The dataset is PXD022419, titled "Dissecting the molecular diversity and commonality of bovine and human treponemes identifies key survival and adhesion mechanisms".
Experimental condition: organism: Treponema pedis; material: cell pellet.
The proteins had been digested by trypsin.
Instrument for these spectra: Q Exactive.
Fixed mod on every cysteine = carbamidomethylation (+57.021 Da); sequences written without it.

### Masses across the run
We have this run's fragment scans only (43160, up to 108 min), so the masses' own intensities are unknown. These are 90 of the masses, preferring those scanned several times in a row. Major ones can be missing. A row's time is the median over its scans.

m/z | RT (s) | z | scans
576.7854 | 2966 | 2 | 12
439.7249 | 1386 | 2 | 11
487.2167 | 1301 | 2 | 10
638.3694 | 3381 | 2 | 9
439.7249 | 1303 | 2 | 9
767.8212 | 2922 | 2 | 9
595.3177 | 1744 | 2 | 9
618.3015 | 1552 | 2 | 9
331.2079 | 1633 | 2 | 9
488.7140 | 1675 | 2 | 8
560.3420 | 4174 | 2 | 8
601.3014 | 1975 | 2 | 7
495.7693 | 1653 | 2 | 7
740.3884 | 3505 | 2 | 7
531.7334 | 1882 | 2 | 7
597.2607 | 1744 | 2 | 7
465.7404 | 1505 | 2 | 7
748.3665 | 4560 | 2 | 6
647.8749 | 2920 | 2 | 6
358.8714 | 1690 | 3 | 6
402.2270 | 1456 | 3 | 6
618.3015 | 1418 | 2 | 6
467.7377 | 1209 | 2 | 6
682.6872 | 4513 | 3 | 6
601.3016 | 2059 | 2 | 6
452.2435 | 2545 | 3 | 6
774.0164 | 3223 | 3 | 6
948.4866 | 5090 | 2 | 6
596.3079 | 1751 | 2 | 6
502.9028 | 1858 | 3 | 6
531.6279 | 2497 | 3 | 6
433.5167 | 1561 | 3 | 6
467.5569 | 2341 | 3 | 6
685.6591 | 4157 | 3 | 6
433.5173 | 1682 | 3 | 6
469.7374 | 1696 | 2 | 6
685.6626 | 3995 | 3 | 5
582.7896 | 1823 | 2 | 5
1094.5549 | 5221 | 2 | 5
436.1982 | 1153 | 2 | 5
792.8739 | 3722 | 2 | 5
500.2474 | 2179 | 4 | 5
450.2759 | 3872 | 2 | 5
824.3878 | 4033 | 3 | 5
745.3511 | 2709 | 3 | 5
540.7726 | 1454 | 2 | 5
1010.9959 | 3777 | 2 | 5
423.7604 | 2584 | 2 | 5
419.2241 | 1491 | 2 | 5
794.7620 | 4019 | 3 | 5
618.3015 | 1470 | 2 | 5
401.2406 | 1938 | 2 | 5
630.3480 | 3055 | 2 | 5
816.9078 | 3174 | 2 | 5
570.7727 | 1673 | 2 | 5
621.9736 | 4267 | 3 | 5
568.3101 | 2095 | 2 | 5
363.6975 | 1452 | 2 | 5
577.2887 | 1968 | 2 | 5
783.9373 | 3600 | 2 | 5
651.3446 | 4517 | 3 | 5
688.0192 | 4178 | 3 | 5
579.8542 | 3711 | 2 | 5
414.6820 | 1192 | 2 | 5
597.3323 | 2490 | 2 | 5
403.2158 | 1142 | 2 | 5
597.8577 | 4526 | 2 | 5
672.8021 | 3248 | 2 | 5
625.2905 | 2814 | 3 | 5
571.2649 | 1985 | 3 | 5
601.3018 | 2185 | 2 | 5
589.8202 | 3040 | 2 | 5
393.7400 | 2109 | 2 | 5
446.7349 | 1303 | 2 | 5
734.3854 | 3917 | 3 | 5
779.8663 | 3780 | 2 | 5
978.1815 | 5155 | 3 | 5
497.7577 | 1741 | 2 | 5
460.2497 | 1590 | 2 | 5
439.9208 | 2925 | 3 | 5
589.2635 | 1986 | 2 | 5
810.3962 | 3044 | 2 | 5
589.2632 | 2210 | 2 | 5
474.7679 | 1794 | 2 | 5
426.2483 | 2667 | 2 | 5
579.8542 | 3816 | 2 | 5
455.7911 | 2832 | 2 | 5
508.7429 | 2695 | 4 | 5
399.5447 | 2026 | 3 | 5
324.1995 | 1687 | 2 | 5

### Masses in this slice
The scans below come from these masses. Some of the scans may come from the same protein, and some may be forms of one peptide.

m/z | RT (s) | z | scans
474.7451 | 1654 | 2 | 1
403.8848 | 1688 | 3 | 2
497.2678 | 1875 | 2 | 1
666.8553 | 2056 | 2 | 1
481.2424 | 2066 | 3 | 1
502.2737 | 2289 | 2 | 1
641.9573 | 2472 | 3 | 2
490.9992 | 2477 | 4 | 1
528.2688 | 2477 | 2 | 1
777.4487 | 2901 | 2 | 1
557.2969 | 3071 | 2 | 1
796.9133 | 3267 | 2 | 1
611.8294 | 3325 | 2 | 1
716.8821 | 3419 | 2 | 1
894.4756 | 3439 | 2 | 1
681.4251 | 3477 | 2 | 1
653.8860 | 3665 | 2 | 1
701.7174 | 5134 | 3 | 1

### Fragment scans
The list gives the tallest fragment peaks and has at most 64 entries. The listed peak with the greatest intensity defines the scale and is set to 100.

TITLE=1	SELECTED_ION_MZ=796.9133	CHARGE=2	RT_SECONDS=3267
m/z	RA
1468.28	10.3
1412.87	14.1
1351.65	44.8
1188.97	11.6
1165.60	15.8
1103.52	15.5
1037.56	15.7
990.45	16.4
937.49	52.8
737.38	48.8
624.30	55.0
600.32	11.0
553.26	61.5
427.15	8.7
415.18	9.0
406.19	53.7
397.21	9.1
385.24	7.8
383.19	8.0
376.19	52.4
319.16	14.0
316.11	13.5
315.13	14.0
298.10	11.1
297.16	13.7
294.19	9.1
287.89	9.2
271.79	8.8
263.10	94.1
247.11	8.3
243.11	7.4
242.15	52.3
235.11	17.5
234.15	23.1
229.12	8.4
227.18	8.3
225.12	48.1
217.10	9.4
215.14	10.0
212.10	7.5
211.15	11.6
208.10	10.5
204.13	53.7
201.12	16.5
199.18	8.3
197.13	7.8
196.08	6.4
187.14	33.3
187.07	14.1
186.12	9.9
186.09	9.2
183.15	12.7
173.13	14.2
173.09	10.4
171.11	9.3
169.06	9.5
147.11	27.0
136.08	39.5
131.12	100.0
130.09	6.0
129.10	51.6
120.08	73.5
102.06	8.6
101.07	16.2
Assigned peaks: 147.11 (y1 +K); 204.13 (y2 +G); 319.16 (y3 +D); 406.19 (y4 +S); 553.26 (y5 +F); 624.30 (y6 +A); 737.38 (y7 +L); 937.49 (y9 +SI); 1165.60 (y11 +EV); 1351.65 (y13 +GE); 242.15 (b2 +LQ); 129.10 (y1-H2O); 130.09 (y1-NH3); 186.12 (y2-H2O); 225.12 (b2-NH3); 169.06 (internal GE-H2O); 173.13 (internal SI-CO); 186.09 (internal QG); 187.07 (internal GE); 199.18 (internal IL-CO); 201.12 (internal SI); 217.10 (internal FS-H2O); 227.18 (internal IL); 229.12 (internal EV); 235.11 (internal FS); 298.10 (internal GEE-H2O); 315.13 (internal QGE); 316.11 (internal GEE); 385.24 (internal SILA); 101.07 (imm Q); 102.06 (imm E); 120.08 (imm F)
Hits:
1. LQGEEVSILAFSDGK, near certain
Protein: Phosphoribosylamine--glycine ligase (purD, S6A8N4, Treponema pedis)

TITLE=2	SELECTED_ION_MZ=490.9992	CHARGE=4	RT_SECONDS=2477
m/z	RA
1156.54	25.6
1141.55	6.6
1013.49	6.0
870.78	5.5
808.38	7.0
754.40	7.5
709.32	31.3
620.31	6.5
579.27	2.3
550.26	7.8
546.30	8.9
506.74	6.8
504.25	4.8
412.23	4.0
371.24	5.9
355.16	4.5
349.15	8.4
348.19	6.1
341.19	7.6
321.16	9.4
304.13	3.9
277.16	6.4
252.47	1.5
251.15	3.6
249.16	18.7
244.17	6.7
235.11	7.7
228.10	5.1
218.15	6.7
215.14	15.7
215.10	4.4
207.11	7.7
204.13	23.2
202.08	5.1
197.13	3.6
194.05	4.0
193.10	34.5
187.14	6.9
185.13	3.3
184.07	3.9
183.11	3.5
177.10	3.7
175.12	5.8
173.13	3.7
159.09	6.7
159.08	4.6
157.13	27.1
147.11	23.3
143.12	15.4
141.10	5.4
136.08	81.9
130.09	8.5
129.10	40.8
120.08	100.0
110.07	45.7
Assigned peaks: 147.11 (y1 +K); 204.13 (y2 +G); 341.19 (y3 +H); 412.23 (y4 +A); 709.32 (y6 +HC); 355.16 (y6^2+); 808.38 (y7 +V); 506.74 (y9^2+ +GF); 550.26 (y10^2+ +S); 1156.54 (y11 +G); 277.16 (b2 +IY); 348.19 (b3 +A); 129.10 (y1-H2O); 130.09 (y1-NH3); 504.25 (b5-H2O); 249.16 (a2); 157.13 (internal AL-CO); 159.08 (internal AS); 184.07 (internal GSG-H2O); 185.13 (internal AL); 202.08 (internal GSG); 207.11 (internal YA-CO); 235.11 (internal YA); 349.15 (internal GSGF); 110.07 (imm H); 120.08 (imm F); 136.08 (imm Y)
Hits:
1. IYASSVALGSGFVHCAHGK, near certain
Protein: Putative nickel insertion protein (TPE_0826, S5ZL69, Treponema pedis)

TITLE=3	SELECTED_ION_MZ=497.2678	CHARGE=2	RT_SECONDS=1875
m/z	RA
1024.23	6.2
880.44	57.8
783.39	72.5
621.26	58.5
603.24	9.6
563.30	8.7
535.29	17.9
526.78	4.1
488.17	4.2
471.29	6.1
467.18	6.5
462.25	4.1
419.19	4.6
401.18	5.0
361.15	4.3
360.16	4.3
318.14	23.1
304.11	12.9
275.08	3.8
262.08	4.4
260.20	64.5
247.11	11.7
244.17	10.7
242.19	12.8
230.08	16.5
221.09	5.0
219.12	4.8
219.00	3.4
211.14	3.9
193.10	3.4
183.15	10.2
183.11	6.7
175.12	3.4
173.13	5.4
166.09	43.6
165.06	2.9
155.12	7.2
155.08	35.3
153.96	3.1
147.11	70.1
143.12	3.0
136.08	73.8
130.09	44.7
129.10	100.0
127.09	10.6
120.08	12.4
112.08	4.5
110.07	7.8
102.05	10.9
Assigned peaks: 147.11 (y1 +K); 260.20 (y2 +I); 462.25 (y4 +SD); 563.30 (y5 +T); 783.39 (y7 +GY); 880.44 (y8 +P); 211.14 (b2 +IP); 129.10 (y1-H2O); 130.09 (y1-NH3); 242.19 (y2-H2O); 183.15 (a2); 127.09 (internal PG-CO); 155.08 (internal PG); 193.10 (internal GY-CO); 221.09 (internal GY); 304.11 (internal TSD); 318.14 (internal PGY); 419.19 (internal PGYT); 467.18 (internal YTSD); 621.26 (internal PGYTSD); 136.08 (imm Y)
Hits:
1. IPGYTSDIK, near certain
Protein: Putative nickel insertion protein (TPE_0826, S5ZL69, Treponema pedis)

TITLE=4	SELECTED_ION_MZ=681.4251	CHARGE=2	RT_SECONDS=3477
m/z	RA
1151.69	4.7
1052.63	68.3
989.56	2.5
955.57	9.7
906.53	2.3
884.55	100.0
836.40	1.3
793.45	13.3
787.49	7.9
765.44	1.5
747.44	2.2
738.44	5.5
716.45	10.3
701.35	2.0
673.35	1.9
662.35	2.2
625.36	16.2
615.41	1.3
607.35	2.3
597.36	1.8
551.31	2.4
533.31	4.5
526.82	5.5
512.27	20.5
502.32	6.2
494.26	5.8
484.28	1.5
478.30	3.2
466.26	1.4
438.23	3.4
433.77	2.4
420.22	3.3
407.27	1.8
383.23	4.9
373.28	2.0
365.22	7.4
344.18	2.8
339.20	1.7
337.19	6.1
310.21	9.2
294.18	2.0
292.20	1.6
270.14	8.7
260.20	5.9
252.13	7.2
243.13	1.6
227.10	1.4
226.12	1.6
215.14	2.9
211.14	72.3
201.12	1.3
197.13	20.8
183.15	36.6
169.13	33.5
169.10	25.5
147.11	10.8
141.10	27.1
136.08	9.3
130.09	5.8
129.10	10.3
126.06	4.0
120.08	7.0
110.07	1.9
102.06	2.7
Assigned peaks: 147.11 (y1 +K); 260.20 (y2 +L); 373.28 (y3 +I); 502.32 (y4 +E); 615.41 (y5 +L); 716.45 (y6 +T); 787.49 (y7 +A); 884.55 (y8 +P); 955.57 (y9 +A); 1052.63 (y10 +P); 526.82 (y10^2+); 1151.69 (y11 +V); 211.14 (b2 +IP); 310.21 (b3 +V); 407.27 (b4 +P); 478.30 (b5 +A); 747.44 (b8 +PAT); 989.56 (b10 +LE); 129.10 (y1-H2O); 130.09 (y1-NH3); 433.77 (y8-H2O^2+); 292.20 (b3-H2O); 183.15 (a2); 141.10 (internal PA-CO); 169.10 (internal PA); 169.13 (internal PV-CO); 197.13 (internal PV); 215.14 (internal TL); 243.13 (internal LE); 252.13 (internal PAT-H2O); 270.14 (internal PAT); 294.18 (internal PVP); 337.19 (internal PAPA); 344.18 (internal TLE); 365.22 (internal PVPA); 383.23 (internal PATL); 438.23 (internal PAPAT); 512.27 (internal PATLE); 533.31 (internal PVPAPA); 551.31 (internal PAPATL); 625.36 (internal PATLEI); 102.06 (imm E)
Hits:
1. IPVPAPATLEILK, near certain
Protein: Putative nickel insertion protein (TPE_0826, S5ZL69, Treponema pedis)

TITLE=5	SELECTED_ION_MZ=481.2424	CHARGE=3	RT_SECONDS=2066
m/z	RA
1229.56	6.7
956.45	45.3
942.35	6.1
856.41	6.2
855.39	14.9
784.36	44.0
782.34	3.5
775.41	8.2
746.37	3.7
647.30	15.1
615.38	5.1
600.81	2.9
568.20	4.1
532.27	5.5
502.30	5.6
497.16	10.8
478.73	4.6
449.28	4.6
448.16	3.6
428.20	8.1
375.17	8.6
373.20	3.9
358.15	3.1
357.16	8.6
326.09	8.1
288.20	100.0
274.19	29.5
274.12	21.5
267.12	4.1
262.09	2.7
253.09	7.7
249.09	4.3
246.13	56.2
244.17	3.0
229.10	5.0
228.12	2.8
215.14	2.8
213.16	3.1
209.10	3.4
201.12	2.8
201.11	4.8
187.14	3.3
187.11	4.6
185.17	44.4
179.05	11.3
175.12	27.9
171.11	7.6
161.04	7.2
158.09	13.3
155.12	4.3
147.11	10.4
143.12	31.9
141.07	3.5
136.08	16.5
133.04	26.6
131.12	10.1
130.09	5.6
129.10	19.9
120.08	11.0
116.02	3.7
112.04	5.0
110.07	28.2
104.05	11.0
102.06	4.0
Assigned peaks: 175.12 (y1 +R); 288.20 (y2 +I); 532.27 (y4 +ED); 647.30 (y5 +D); 784.36 (y6 +H); 855.39 (y7 +A); 428.20 (y7^2+); 956.45 (y8 +T); 478.73 (y8^2+); 1229.56 (y10 +CI); 213.16 (b2 +VL); 158.09 (y1-NH3); 185.17 (a2); 187.14 (internal IT-CO); 209.10 (internal AH); 215.14 (internal IT); 246.13 (internal LC-CO); 253.09 (internal HD); 274.12 (internal LC); 357.16 (internal CIT-H2O); 375.17 (internal CIT); 497.16 (internal HDED); 102.06 (imm E); 110.07 (imm H); 133.04 (imm C(cam))
Hits:
1. VLCITAHDEDIR, near certain
Protein: Phosphoribosylamine--glycine ligase (purD, S6A8N4, Treponema pedis)

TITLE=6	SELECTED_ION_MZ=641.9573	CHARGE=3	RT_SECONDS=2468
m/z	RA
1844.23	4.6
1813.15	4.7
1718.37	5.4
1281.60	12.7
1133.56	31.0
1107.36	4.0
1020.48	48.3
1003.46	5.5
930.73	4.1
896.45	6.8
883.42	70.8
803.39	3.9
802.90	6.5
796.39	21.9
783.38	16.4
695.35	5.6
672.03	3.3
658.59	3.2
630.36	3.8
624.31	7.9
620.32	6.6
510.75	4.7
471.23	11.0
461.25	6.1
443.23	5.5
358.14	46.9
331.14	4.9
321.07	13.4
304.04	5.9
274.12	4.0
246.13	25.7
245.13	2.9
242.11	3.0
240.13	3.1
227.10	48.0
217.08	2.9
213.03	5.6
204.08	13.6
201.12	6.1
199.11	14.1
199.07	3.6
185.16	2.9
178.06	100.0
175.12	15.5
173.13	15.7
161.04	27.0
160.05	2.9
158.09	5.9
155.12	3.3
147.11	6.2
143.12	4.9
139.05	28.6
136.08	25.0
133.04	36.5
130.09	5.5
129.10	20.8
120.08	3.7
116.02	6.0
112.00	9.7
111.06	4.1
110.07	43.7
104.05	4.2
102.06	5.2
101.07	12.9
Assigned peaks: 175.12 (y1 +R); 461.25 (y5); 624.31 (y6 +Y); 695.35 (y7 +A); 796.39 (y8 +T); 883.42 (y9 +S); 1020.48 (y10 +H); 510.75 (y10^2+); 1133.56 (y11 +L); 321.07 (b2 +CC); 158.09 (y1-NH3); 1003.46 (y10-NH3); 133.04 (a1); 358.14 (internal PEM); 471.23 (internal PEMI); 102.06 (imm E); 104.05 (imm M); 110.07 (imm H); 136.08 (imm Y)
Hits:
1. CCPEMILHSTAYGAGTR, near certain
Protein: Putative nickel insertion protein (TPE_0826, S5ZL69, Treponema pedis)

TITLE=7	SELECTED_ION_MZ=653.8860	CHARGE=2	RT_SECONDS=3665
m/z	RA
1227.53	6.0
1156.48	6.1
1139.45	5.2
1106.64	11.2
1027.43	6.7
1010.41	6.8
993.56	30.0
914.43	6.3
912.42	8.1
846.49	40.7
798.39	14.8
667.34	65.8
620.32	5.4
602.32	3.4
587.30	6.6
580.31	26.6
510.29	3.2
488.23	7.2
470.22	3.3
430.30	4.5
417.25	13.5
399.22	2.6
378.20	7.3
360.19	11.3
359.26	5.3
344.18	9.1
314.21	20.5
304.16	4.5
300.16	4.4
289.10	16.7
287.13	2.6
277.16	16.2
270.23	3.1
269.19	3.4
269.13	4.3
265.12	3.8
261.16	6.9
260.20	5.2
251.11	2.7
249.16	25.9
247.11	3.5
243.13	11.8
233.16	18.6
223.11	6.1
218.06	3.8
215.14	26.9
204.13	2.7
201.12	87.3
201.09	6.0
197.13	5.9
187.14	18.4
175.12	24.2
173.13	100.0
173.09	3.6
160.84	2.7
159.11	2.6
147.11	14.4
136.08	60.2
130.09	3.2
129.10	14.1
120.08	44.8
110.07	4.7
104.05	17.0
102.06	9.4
Assigned peaks: 147.11 (y1 +K); 260.20 (y2 +I); 359.26 (y3 +V); 430.30 (y4 +A); 846.49 (y8); 993.56 (y9 +F); 1106.64 (y10 +L); 201.12 (b2 +SL); 314.21 (b3 +L); 129.10 (y1-H2O); 130.09 (y1-NH3); 173.13 (a2); 300.16 (internal DIA); 399.22 (internal DIAV); 120.08 (imm F)
Hits:
1. SLLFSTDIAVIK, near certain
Protein: Hydrolase (TPE_0886, S5ZLC7, Treponema pedis)
Further peaks fit a co-eluting peptide: IYTIEIAEDNMSYLER (3+), giving 175.12 (y1); 277.16 (b2); 304.16 (y2); 378.20 (b3); 417.25 (y3); 580.31 (y4); 620.32 (b5); 667.34 (y5); 912.42 (y7); 1227.53 (y10)

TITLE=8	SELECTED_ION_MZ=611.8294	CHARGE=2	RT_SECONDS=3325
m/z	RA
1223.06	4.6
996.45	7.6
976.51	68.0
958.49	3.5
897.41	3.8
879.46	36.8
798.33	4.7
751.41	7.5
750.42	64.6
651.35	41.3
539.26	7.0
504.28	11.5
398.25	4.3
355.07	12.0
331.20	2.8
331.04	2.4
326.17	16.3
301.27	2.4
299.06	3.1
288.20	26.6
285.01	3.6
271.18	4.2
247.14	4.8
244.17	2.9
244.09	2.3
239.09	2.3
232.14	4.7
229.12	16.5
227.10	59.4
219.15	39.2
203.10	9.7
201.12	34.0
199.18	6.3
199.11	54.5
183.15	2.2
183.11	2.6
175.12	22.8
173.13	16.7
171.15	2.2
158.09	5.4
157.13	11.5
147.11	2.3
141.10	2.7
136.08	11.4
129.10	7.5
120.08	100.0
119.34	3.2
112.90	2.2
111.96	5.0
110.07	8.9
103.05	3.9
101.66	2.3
Assigned peaks: 175.12 (y1 +R); 288.20 (y2 +L); 504.28 (y4 +SE); 651.35 (y5 +F); 750.42 (y6 +V); 879.46 (y7 +E); 976.51 (y8 +P); 247.14 (b2 +FV); 158.09 (y1-NH3); 271.18 (y2-NH3); 219.15 (a2); 199.11 (internal PE-CO); 201.12 (internal EV-CO); 227.10 (internal PE); 229.12 (internal EV); 326.17 (internal VPE); 120.08 (imm F)
Hits:
1. FVPEVFSELR, near certain
Protein: Hydrolase (TPE_0886, S5ZLC7, Treponema pedis)

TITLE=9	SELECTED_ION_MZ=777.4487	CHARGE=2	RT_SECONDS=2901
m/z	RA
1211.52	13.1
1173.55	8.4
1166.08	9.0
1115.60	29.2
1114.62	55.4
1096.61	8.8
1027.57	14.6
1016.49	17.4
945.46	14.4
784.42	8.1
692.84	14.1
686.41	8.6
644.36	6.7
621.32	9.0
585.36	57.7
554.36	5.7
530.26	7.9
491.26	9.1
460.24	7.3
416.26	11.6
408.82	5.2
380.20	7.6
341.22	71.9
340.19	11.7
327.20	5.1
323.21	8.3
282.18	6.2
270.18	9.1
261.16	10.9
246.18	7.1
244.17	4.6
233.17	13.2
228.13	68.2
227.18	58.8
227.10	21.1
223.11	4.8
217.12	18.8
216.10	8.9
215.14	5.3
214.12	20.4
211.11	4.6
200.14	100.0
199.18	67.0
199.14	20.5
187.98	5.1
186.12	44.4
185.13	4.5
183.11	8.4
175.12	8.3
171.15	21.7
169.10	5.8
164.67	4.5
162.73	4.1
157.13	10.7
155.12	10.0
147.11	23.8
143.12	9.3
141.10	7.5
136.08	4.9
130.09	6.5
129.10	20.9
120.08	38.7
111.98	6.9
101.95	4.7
Assigned peaks: 147.11 (y1 +K); 246.18 (y2 +V); 585.36 (y5 +PEI); 686.41 (y6 +T); 1027.57 (y10); 1114.62 (y11 +S); 227.18 (b2 +IL); 341.22 (b3 +N); 129.10 (y1-H2O); 130.09 (y1-NH3); 1096.61 (y11-H2O); 323.21 (b3-H2O); 199.18 (a2); 228.13 (internal GGI); 327.20 (internal LNV); 340.19 (internal PEI)
Hits:
1. ILNVSGGINTPEIVK, near certain
Protein: Hydrolase (TPE_0886, S5ZLC7, Treponema pedis)

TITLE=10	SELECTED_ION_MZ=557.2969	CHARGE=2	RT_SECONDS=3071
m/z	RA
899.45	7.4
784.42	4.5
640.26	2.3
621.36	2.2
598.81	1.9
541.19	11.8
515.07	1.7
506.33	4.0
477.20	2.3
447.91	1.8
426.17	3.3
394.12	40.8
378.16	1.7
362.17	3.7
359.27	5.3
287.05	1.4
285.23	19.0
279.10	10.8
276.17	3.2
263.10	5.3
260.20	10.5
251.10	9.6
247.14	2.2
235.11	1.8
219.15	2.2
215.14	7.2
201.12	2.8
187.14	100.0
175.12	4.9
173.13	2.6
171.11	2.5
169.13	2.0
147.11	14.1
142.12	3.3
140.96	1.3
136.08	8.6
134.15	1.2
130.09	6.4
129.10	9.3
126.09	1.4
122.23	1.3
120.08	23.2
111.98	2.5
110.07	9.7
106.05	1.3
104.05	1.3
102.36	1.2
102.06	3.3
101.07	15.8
Assigned peaks: 147.11 (y1 +K); 260.20 (y2 +I); 359.27 (y3 +V); 506.33 (y4 +F); 621.36 (y5 +D); 784.42 (y6 +Y); 899.45 (y7 +D); 215.14 (b2 +TL); 129.10 (y1-H2O); 130.09 (y1-NH3); 187.14 (a2); 219.15 (internal FV-CO); 235.11 (internal DF-CO); 247.14 (internal FV); 251.10 (internal DY-CO); 263.10 (internal DF); 279.10 (internal DY); 362.17 (internal DFV); 394.12 (internal DYD); 426.17 (internal YDF); 541.19 (internal DYDF); 120.08 (imm F); 136.08 (imm Y)
Hits:
1. TLDYDFVIK, near certain
Protein: Phosphoribosylamine--glycine ligase (purD, S6A8N4, Treponema pedis)

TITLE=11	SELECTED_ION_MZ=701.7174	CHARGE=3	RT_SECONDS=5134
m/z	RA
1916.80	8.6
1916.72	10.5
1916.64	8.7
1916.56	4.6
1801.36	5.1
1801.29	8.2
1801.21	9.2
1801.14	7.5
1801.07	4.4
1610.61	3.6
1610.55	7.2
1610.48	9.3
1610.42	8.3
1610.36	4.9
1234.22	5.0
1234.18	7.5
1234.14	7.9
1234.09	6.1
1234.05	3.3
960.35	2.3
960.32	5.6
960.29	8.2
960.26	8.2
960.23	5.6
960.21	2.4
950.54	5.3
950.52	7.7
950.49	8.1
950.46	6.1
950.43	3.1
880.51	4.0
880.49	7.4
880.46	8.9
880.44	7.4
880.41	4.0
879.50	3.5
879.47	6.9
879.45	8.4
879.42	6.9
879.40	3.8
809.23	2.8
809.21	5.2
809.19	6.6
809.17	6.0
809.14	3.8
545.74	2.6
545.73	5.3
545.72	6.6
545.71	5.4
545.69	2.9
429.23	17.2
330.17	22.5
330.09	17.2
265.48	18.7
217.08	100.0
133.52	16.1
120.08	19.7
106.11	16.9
Assigned peaks: 879.45 (y7); 950.49 (y8 +A); 217.08 (b2 +SE); 330.17 (b3 +L); 429.23 (b4 +V); 120.08 (imm F)
Hits:
1. SELVTPTGAAILATIVDEFR, very likely
Protein: Putative nickel insertion protein (TPE_0826, S5ZL69, Treponema pedis)

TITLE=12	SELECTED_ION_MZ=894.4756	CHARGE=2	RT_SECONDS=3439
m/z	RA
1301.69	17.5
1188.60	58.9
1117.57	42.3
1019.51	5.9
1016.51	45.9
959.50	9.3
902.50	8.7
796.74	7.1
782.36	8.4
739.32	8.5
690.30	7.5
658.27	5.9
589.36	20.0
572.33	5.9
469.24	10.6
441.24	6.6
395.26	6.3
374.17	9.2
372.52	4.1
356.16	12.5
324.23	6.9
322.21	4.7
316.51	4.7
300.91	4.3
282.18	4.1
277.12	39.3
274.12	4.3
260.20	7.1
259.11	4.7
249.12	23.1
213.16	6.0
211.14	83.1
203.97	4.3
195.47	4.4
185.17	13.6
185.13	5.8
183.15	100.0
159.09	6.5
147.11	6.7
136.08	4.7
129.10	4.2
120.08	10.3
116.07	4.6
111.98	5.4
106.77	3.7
Assigned peaks: 147.11 (y1 +K); 260.20 (y2 +L); 589.36 (y5 +ETV); 959.50 (y9); 1016.51 (y10 +G); 1117.57 (y11 +T); 1188.60 (y12 +A); 1301.69 (y13 +I); 277.12 (b2 +EF); 374.17 (b3 +P); 129.10 (y1-H2O); 572.33 (y5-NH3); 259.11 (b2-H2O); 356.16 (b3-H2O); 469.24 (b4-H2O); 249.12 (a2); 183.15 (internal PI-CO); 185.13 (internal IA); 185.17 (internal VL-CO); 211.14 (internal PI); 213.16 (internal VL); 324.23 (internal PII); 395.26 (internal PIIA); 120.08 (imm F)
Hits:
1. EFPIIATGGPTDETVLK, near certain
Protein: Hydrolase (TPE_0886, S5ZLC7, Treponema pedis)

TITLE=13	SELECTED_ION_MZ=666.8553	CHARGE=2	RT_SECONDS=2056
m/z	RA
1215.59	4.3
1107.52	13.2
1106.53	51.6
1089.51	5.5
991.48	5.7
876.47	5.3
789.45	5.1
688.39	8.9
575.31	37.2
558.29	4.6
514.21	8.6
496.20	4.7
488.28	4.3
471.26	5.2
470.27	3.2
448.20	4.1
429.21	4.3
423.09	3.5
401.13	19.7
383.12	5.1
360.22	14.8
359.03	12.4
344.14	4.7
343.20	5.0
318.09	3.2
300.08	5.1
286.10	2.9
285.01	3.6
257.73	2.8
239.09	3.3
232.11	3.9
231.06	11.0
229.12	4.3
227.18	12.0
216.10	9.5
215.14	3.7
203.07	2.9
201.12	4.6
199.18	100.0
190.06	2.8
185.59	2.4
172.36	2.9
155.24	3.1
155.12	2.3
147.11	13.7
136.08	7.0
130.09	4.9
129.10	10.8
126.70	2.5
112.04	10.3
Assigned peaks: 147.11 (y1 +K); 360.22 (y3 +NV); 488.28 (y4 +Q); 575.31 (y5 +S); 688.39 (y6 +L); 789.45 (y7 +T); 1106.53 (y10 +DDS); 227.18 (b2 +II); 129.10 (y1-H2O); 130.09 (y1-NH3); 343.20 (y3-NH3); 470.27 (y4-H2O); 471.26 (y4-NH3); 558.29 (y5-NH3); 1089.51 (y10-NH3); 199.18 (a2); 201.12 (internal LS); 203.07 (internal DS); 215.14 (internal TL); 216.10 (internal SQ); 229.12 (internal ID); 231.06 (internal DD); 300.08 (internal DDS-H2O); 318.09 (internal DDS); 344.14 (internal IDD)
Hits:
1. IIDDSTLSQNVK, near certain
Protein: Putative nickel insertion protein (TPE_0826, S5ZL69, Treponema pedis)

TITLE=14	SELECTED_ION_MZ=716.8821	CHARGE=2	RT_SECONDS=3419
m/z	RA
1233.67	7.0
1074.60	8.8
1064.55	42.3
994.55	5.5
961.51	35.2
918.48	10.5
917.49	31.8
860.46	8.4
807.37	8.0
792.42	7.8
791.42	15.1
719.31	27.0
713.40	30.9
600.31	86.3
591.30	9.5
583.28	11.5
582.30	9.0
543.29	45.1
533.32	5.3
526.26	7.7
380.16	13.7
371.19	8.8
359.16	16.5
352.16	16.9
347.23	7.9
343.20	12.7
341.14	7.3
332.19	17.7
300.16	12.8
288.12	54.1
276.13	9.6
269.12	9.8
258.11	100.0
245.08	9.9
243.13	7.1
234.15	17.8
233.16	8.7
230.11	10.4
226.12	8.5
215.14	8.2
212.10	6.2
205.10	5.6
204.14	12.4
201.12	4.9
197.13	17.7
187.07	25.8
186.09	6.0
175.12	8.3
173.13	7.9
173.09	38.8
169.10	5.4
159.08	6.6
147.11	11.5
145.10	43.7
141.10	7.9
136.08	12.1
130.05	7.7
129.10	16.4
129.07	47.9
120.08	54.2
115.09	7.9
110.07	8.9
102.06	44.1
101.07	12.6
Assigned peaks: 147.11 (y1 +K); 234.15 (y2 +S); 347.23 (y3 +L); 591.30 (y5 +DE); 791.42 (y7 +SL); 961.51 (y9 +GL); 1074.60 (y10 +L); 173.09 (b2 +TA); 288.12 (b3 +D); 359.16 (b4 +A); 129.10 (y1-H2O); 341.14 (b4-H2O); 145.10 (a2); 300.16 (internal DAL); 102.06 (imm E)
Hits:
1. TADALGLSLDELSK, near certain
Protein: Putative nickel insertion protein (TPE_0826, S5ZL69, Treponema pedis)
Further peaks fit a co-eluting peptide: AGEIFGFLGPNGAGK (2+), giving 129.07 (b2); 204.14 (y2); 258.11 (b3); 332.19 (y4); 371.19 (b4); 543.29 (y6); 600.31 (y7); 713.40 (y8); 860.46 (y9); 917.49 (y10); 1064.55 (y11)

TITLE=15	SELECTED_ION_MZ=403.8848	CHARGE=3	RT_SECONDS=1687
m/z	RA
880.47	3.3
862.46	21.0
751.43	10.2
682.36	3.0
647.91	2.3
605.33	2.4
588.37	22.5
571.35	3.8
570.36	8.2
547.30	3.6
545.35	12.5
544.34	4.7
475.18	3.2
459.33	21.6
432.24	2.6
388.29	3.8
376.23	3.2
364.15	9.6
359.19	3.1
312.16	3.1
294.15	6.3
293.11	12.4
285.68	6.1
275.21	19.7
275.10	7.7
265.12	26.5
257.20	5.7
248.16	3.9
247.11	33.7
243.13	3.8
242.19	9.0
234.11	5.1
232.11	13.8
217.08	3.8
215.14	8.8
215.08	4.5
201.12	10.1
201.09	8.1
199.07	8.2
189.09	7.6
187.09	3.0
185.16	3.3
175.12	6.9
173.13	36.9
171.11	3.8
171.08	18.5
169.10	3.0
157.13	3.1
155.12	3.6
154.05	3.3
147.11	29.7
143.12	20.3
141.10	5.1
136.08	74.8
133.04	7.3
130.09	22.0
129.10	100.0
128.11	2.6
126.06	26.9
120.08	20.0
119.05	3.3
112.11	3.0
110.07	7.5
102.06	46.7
Assigned peaks: 147.11 (y1 +K); 275.21 (y2 +K); 388.29 (y3 +L); 459.33 (y4 +A); 588.37 (y5 +E); 751.43 (y6 +Y); 376.23 (y6^2+); 217.08 (b2 +ES); 129.10 (y1-H2O); 130.09 (y1-NH3); 257.20 (y2-H2O); 570.36 (y5-H2O); 571.35 (y5-NH3); 285.68 (y5-H2O^2+); 862.46 (y7-H2O); 199.07 (b2-H2O); 312.16 (b3-H2O); 102.06 (a1); 189.09 (a2); 364.15 (internal YEA); 136.08 (imm Y)
Hits:
1. ESIEYEALKK, near certain
Protein: Putative nickel insertion protein (TPE_0826, S5ZL69, Treponema pedis)

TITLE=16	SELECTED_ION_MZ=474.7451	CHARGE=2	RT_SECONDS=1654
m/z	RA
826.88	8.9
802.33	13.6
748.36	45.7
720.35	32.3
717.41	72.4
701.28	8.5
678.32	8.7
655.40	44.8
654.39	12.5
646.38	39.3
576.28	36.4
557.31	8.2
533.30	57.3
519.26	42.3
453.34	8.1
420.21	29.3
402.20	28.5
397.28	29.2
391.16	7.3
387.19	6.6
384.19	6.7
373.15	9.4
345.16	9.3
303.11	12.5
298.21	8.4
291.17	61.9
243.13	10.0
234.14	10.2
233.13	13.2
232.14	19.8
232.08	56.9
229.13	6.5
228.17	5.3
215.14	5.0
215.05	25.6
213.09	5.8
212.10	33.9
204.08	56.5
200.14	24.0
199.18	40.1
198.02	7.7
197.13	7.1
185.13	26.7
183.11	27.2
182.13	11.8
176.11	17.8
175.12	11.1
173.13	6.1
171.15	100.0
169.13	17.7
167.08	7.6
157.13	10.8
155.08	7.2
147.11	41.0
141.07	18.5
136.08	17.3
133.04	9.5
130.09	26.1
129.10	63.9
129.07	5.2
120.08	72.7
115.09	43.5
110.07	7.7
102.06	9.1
Assigned peaks: 147.11 (y1 +K); 234.14 (y2 +S); 291.17 (y3 +G); 420.21 (y4 +E); 533.30 (y5 +L); 646.38 (y6 +L); 717.41 (y7 +A); 232.08 (b2 +AC); 303.11 (b3 +A); 129.10 (y1-H2O); 130.09 (y1-NH3); 402.20 (y4-H2O); 204.08 (a2); 298.21 (internal ALL); 345.16 (internal CAL); 102.06 (imm E); 133.04 (imm C(cam))
Hits:
1. ACALLEGSK, near certain
Protein: Phosphoribosylamine--glycine ligase (purD, S6A8N4, Treponema pedis)

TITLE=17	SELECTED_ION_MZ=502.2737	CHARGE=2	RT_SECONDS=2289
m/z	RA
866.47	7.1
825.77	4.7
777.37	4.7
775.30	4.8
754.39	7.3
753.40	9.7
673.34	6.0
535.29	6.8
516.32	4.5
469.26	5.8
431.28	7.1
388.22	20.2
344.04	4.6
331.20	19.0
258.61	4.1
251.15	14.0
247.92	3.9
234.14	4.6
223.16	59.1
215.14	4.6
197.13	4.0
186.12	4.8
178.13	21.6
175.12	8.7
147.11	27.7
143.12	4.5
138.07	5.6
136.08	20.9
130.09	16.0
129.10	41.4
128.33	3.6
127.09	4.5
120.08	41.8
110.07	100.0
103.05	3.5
Assigned peaks: 147.11 (y1 +K); 234.14 (y2 +S); 331.20 (y3 +P); 388.22 (y4 +G); 535.29 (y5 +F); 753.40 (y7 +AF); 251.15 (b2 +HI); 469.26 (b4 +AF); 673.34 (b6 +FG); 129.10 (y1-H2O); 130.09 (y1-NH3); 223.16 (a2); 110.07 (imm H); 120.08 (imm F)
Hits:
1. HIAFFGPSK, near certain
Protein: Phosphoribosylamine--glycine ligase (purD, S6A8N4, Treponema pedis)

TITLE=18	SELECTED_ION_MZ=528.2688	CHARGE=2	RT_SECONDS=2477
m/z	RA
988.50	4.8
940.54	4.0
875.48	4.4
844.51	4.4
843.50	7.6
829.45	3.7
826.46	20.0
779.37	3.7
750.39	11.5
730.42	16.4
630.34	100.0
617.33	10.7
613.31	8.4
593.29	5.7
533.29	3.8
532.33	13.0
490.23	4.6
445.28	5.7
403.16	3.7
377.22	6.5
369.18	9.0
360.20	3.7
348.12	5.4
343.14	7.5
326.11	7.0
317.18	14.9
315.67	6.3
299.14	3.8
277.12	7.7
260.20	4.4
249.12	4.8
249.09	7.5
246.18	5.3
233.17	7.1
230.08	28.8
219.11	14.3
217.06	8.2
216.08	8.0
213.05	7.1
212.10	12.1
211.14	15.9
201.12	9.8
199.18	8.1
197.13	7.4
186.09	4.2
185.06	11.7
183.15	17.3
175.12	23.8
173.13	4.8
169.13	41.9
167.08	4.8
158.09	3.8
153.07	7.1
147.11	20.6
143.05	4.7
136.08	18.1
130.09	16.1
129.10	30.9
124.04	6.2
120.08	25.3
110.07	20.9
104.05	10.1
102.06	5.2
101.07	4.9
Assigned peaks: 175.12 (y1 +R); 533.29 (y4 +NML); 630.34 (y5 +P); 315.67 (y5^2+); 826.46 (y7 +PV); 230.08 (b2 +DN); 158.09 (y1-NH3); 613.31 (y5-NH3); 213.05 (b2-NH3); 299.14 (a3); 343.14 (internal PNM); 104.05 (imm M)
Hits:
1. DNPVPNMLR, very likely
Protein: Putative nickel insertion protein (TPE_0826, S5ZL69, Treponema pedis)

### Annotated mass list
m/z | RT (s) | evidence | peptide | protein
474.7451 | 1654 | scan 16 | ACALLEGSK | purD
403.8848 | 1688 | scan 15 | ESIEYEALKK | Putative nickel insertion protein (S5ZL69)
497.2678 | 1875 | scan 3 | IPGYTSDIK | Putative nickel insertion protein (S5ZL69)
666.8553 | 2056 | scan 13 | IIDDSTLSQNVK | Putative nickel insertion protein (S5ZL69)
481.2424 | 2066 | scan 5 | VLCITAHDEDIR | purD
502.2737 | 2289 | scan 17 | HIAFFGPSK | purD
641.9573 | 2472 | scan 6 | CCPEMILHSTAYGAGTR | Putative nickel insertion protein (S5ZL69)
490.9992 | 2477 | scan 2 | IYASSVALGSGFVHCAHGK | Putative nickel insertion protein (S5ZL69)
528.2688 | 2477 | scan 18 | DNPVPNMLR | Putative nickel insertion protein (S5ZL69)
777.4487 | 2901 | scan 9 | ILNVSGGINTPEIVK | Hydrolase (S5ZLC7)
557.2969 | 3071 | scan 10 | TLDYDFVIK | purD
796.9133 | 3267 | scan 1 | LQGEEVSILAFSDGK | purD
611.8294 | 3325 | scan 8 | FVPEVFSELR | Hydrolase (S5ZLC7)
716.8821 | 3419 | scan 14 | TADALGLSLDELSK | Putative nickel insertion protein (S5ZL69)
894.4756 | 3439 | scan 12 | EFPIIATGGPTDETVLK | Hydrolase (S5ZLC7)
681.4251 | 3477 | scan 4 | IPVPAPATLEILK | Putative nickel insertion protein (S5ZL69)
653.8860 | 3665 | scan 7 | SLLFSTDIAVIK | Hydrolase (S5ZLC7)
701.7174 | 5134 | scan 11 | SELVTPTGAAILATIVDEFR | Putative nickel insertion protein (S5ZL69)

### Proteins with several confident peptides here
- Scans 1, 5, 10, 16 and 17: 5 peptides of Phosphoribosylamine--glycine ligase (purD, S6A8N4, Treponema pedis). These scans cover residues 92-109, 141-149, 194-208 and 386-397 of its 436 residues.
- Scans 2, 3, 4, 6, 11, 13, 14, 15 and 18: 9 peptides of Putative nickel insertion protein (TPE_0826, S5ZL69, Treponema pedis). These scans cover residues 142-153, 207-238, 242-296 and 425-448 of its 454 residues.
- Scans 7, 8, 9 and 12: 4 peptides of Hydrolase (TPE_0886, S5ZLC7, Treponema pedis). These scans cover residues 8-17, 42-53, 156-170 and 179-195 of its 230 residues.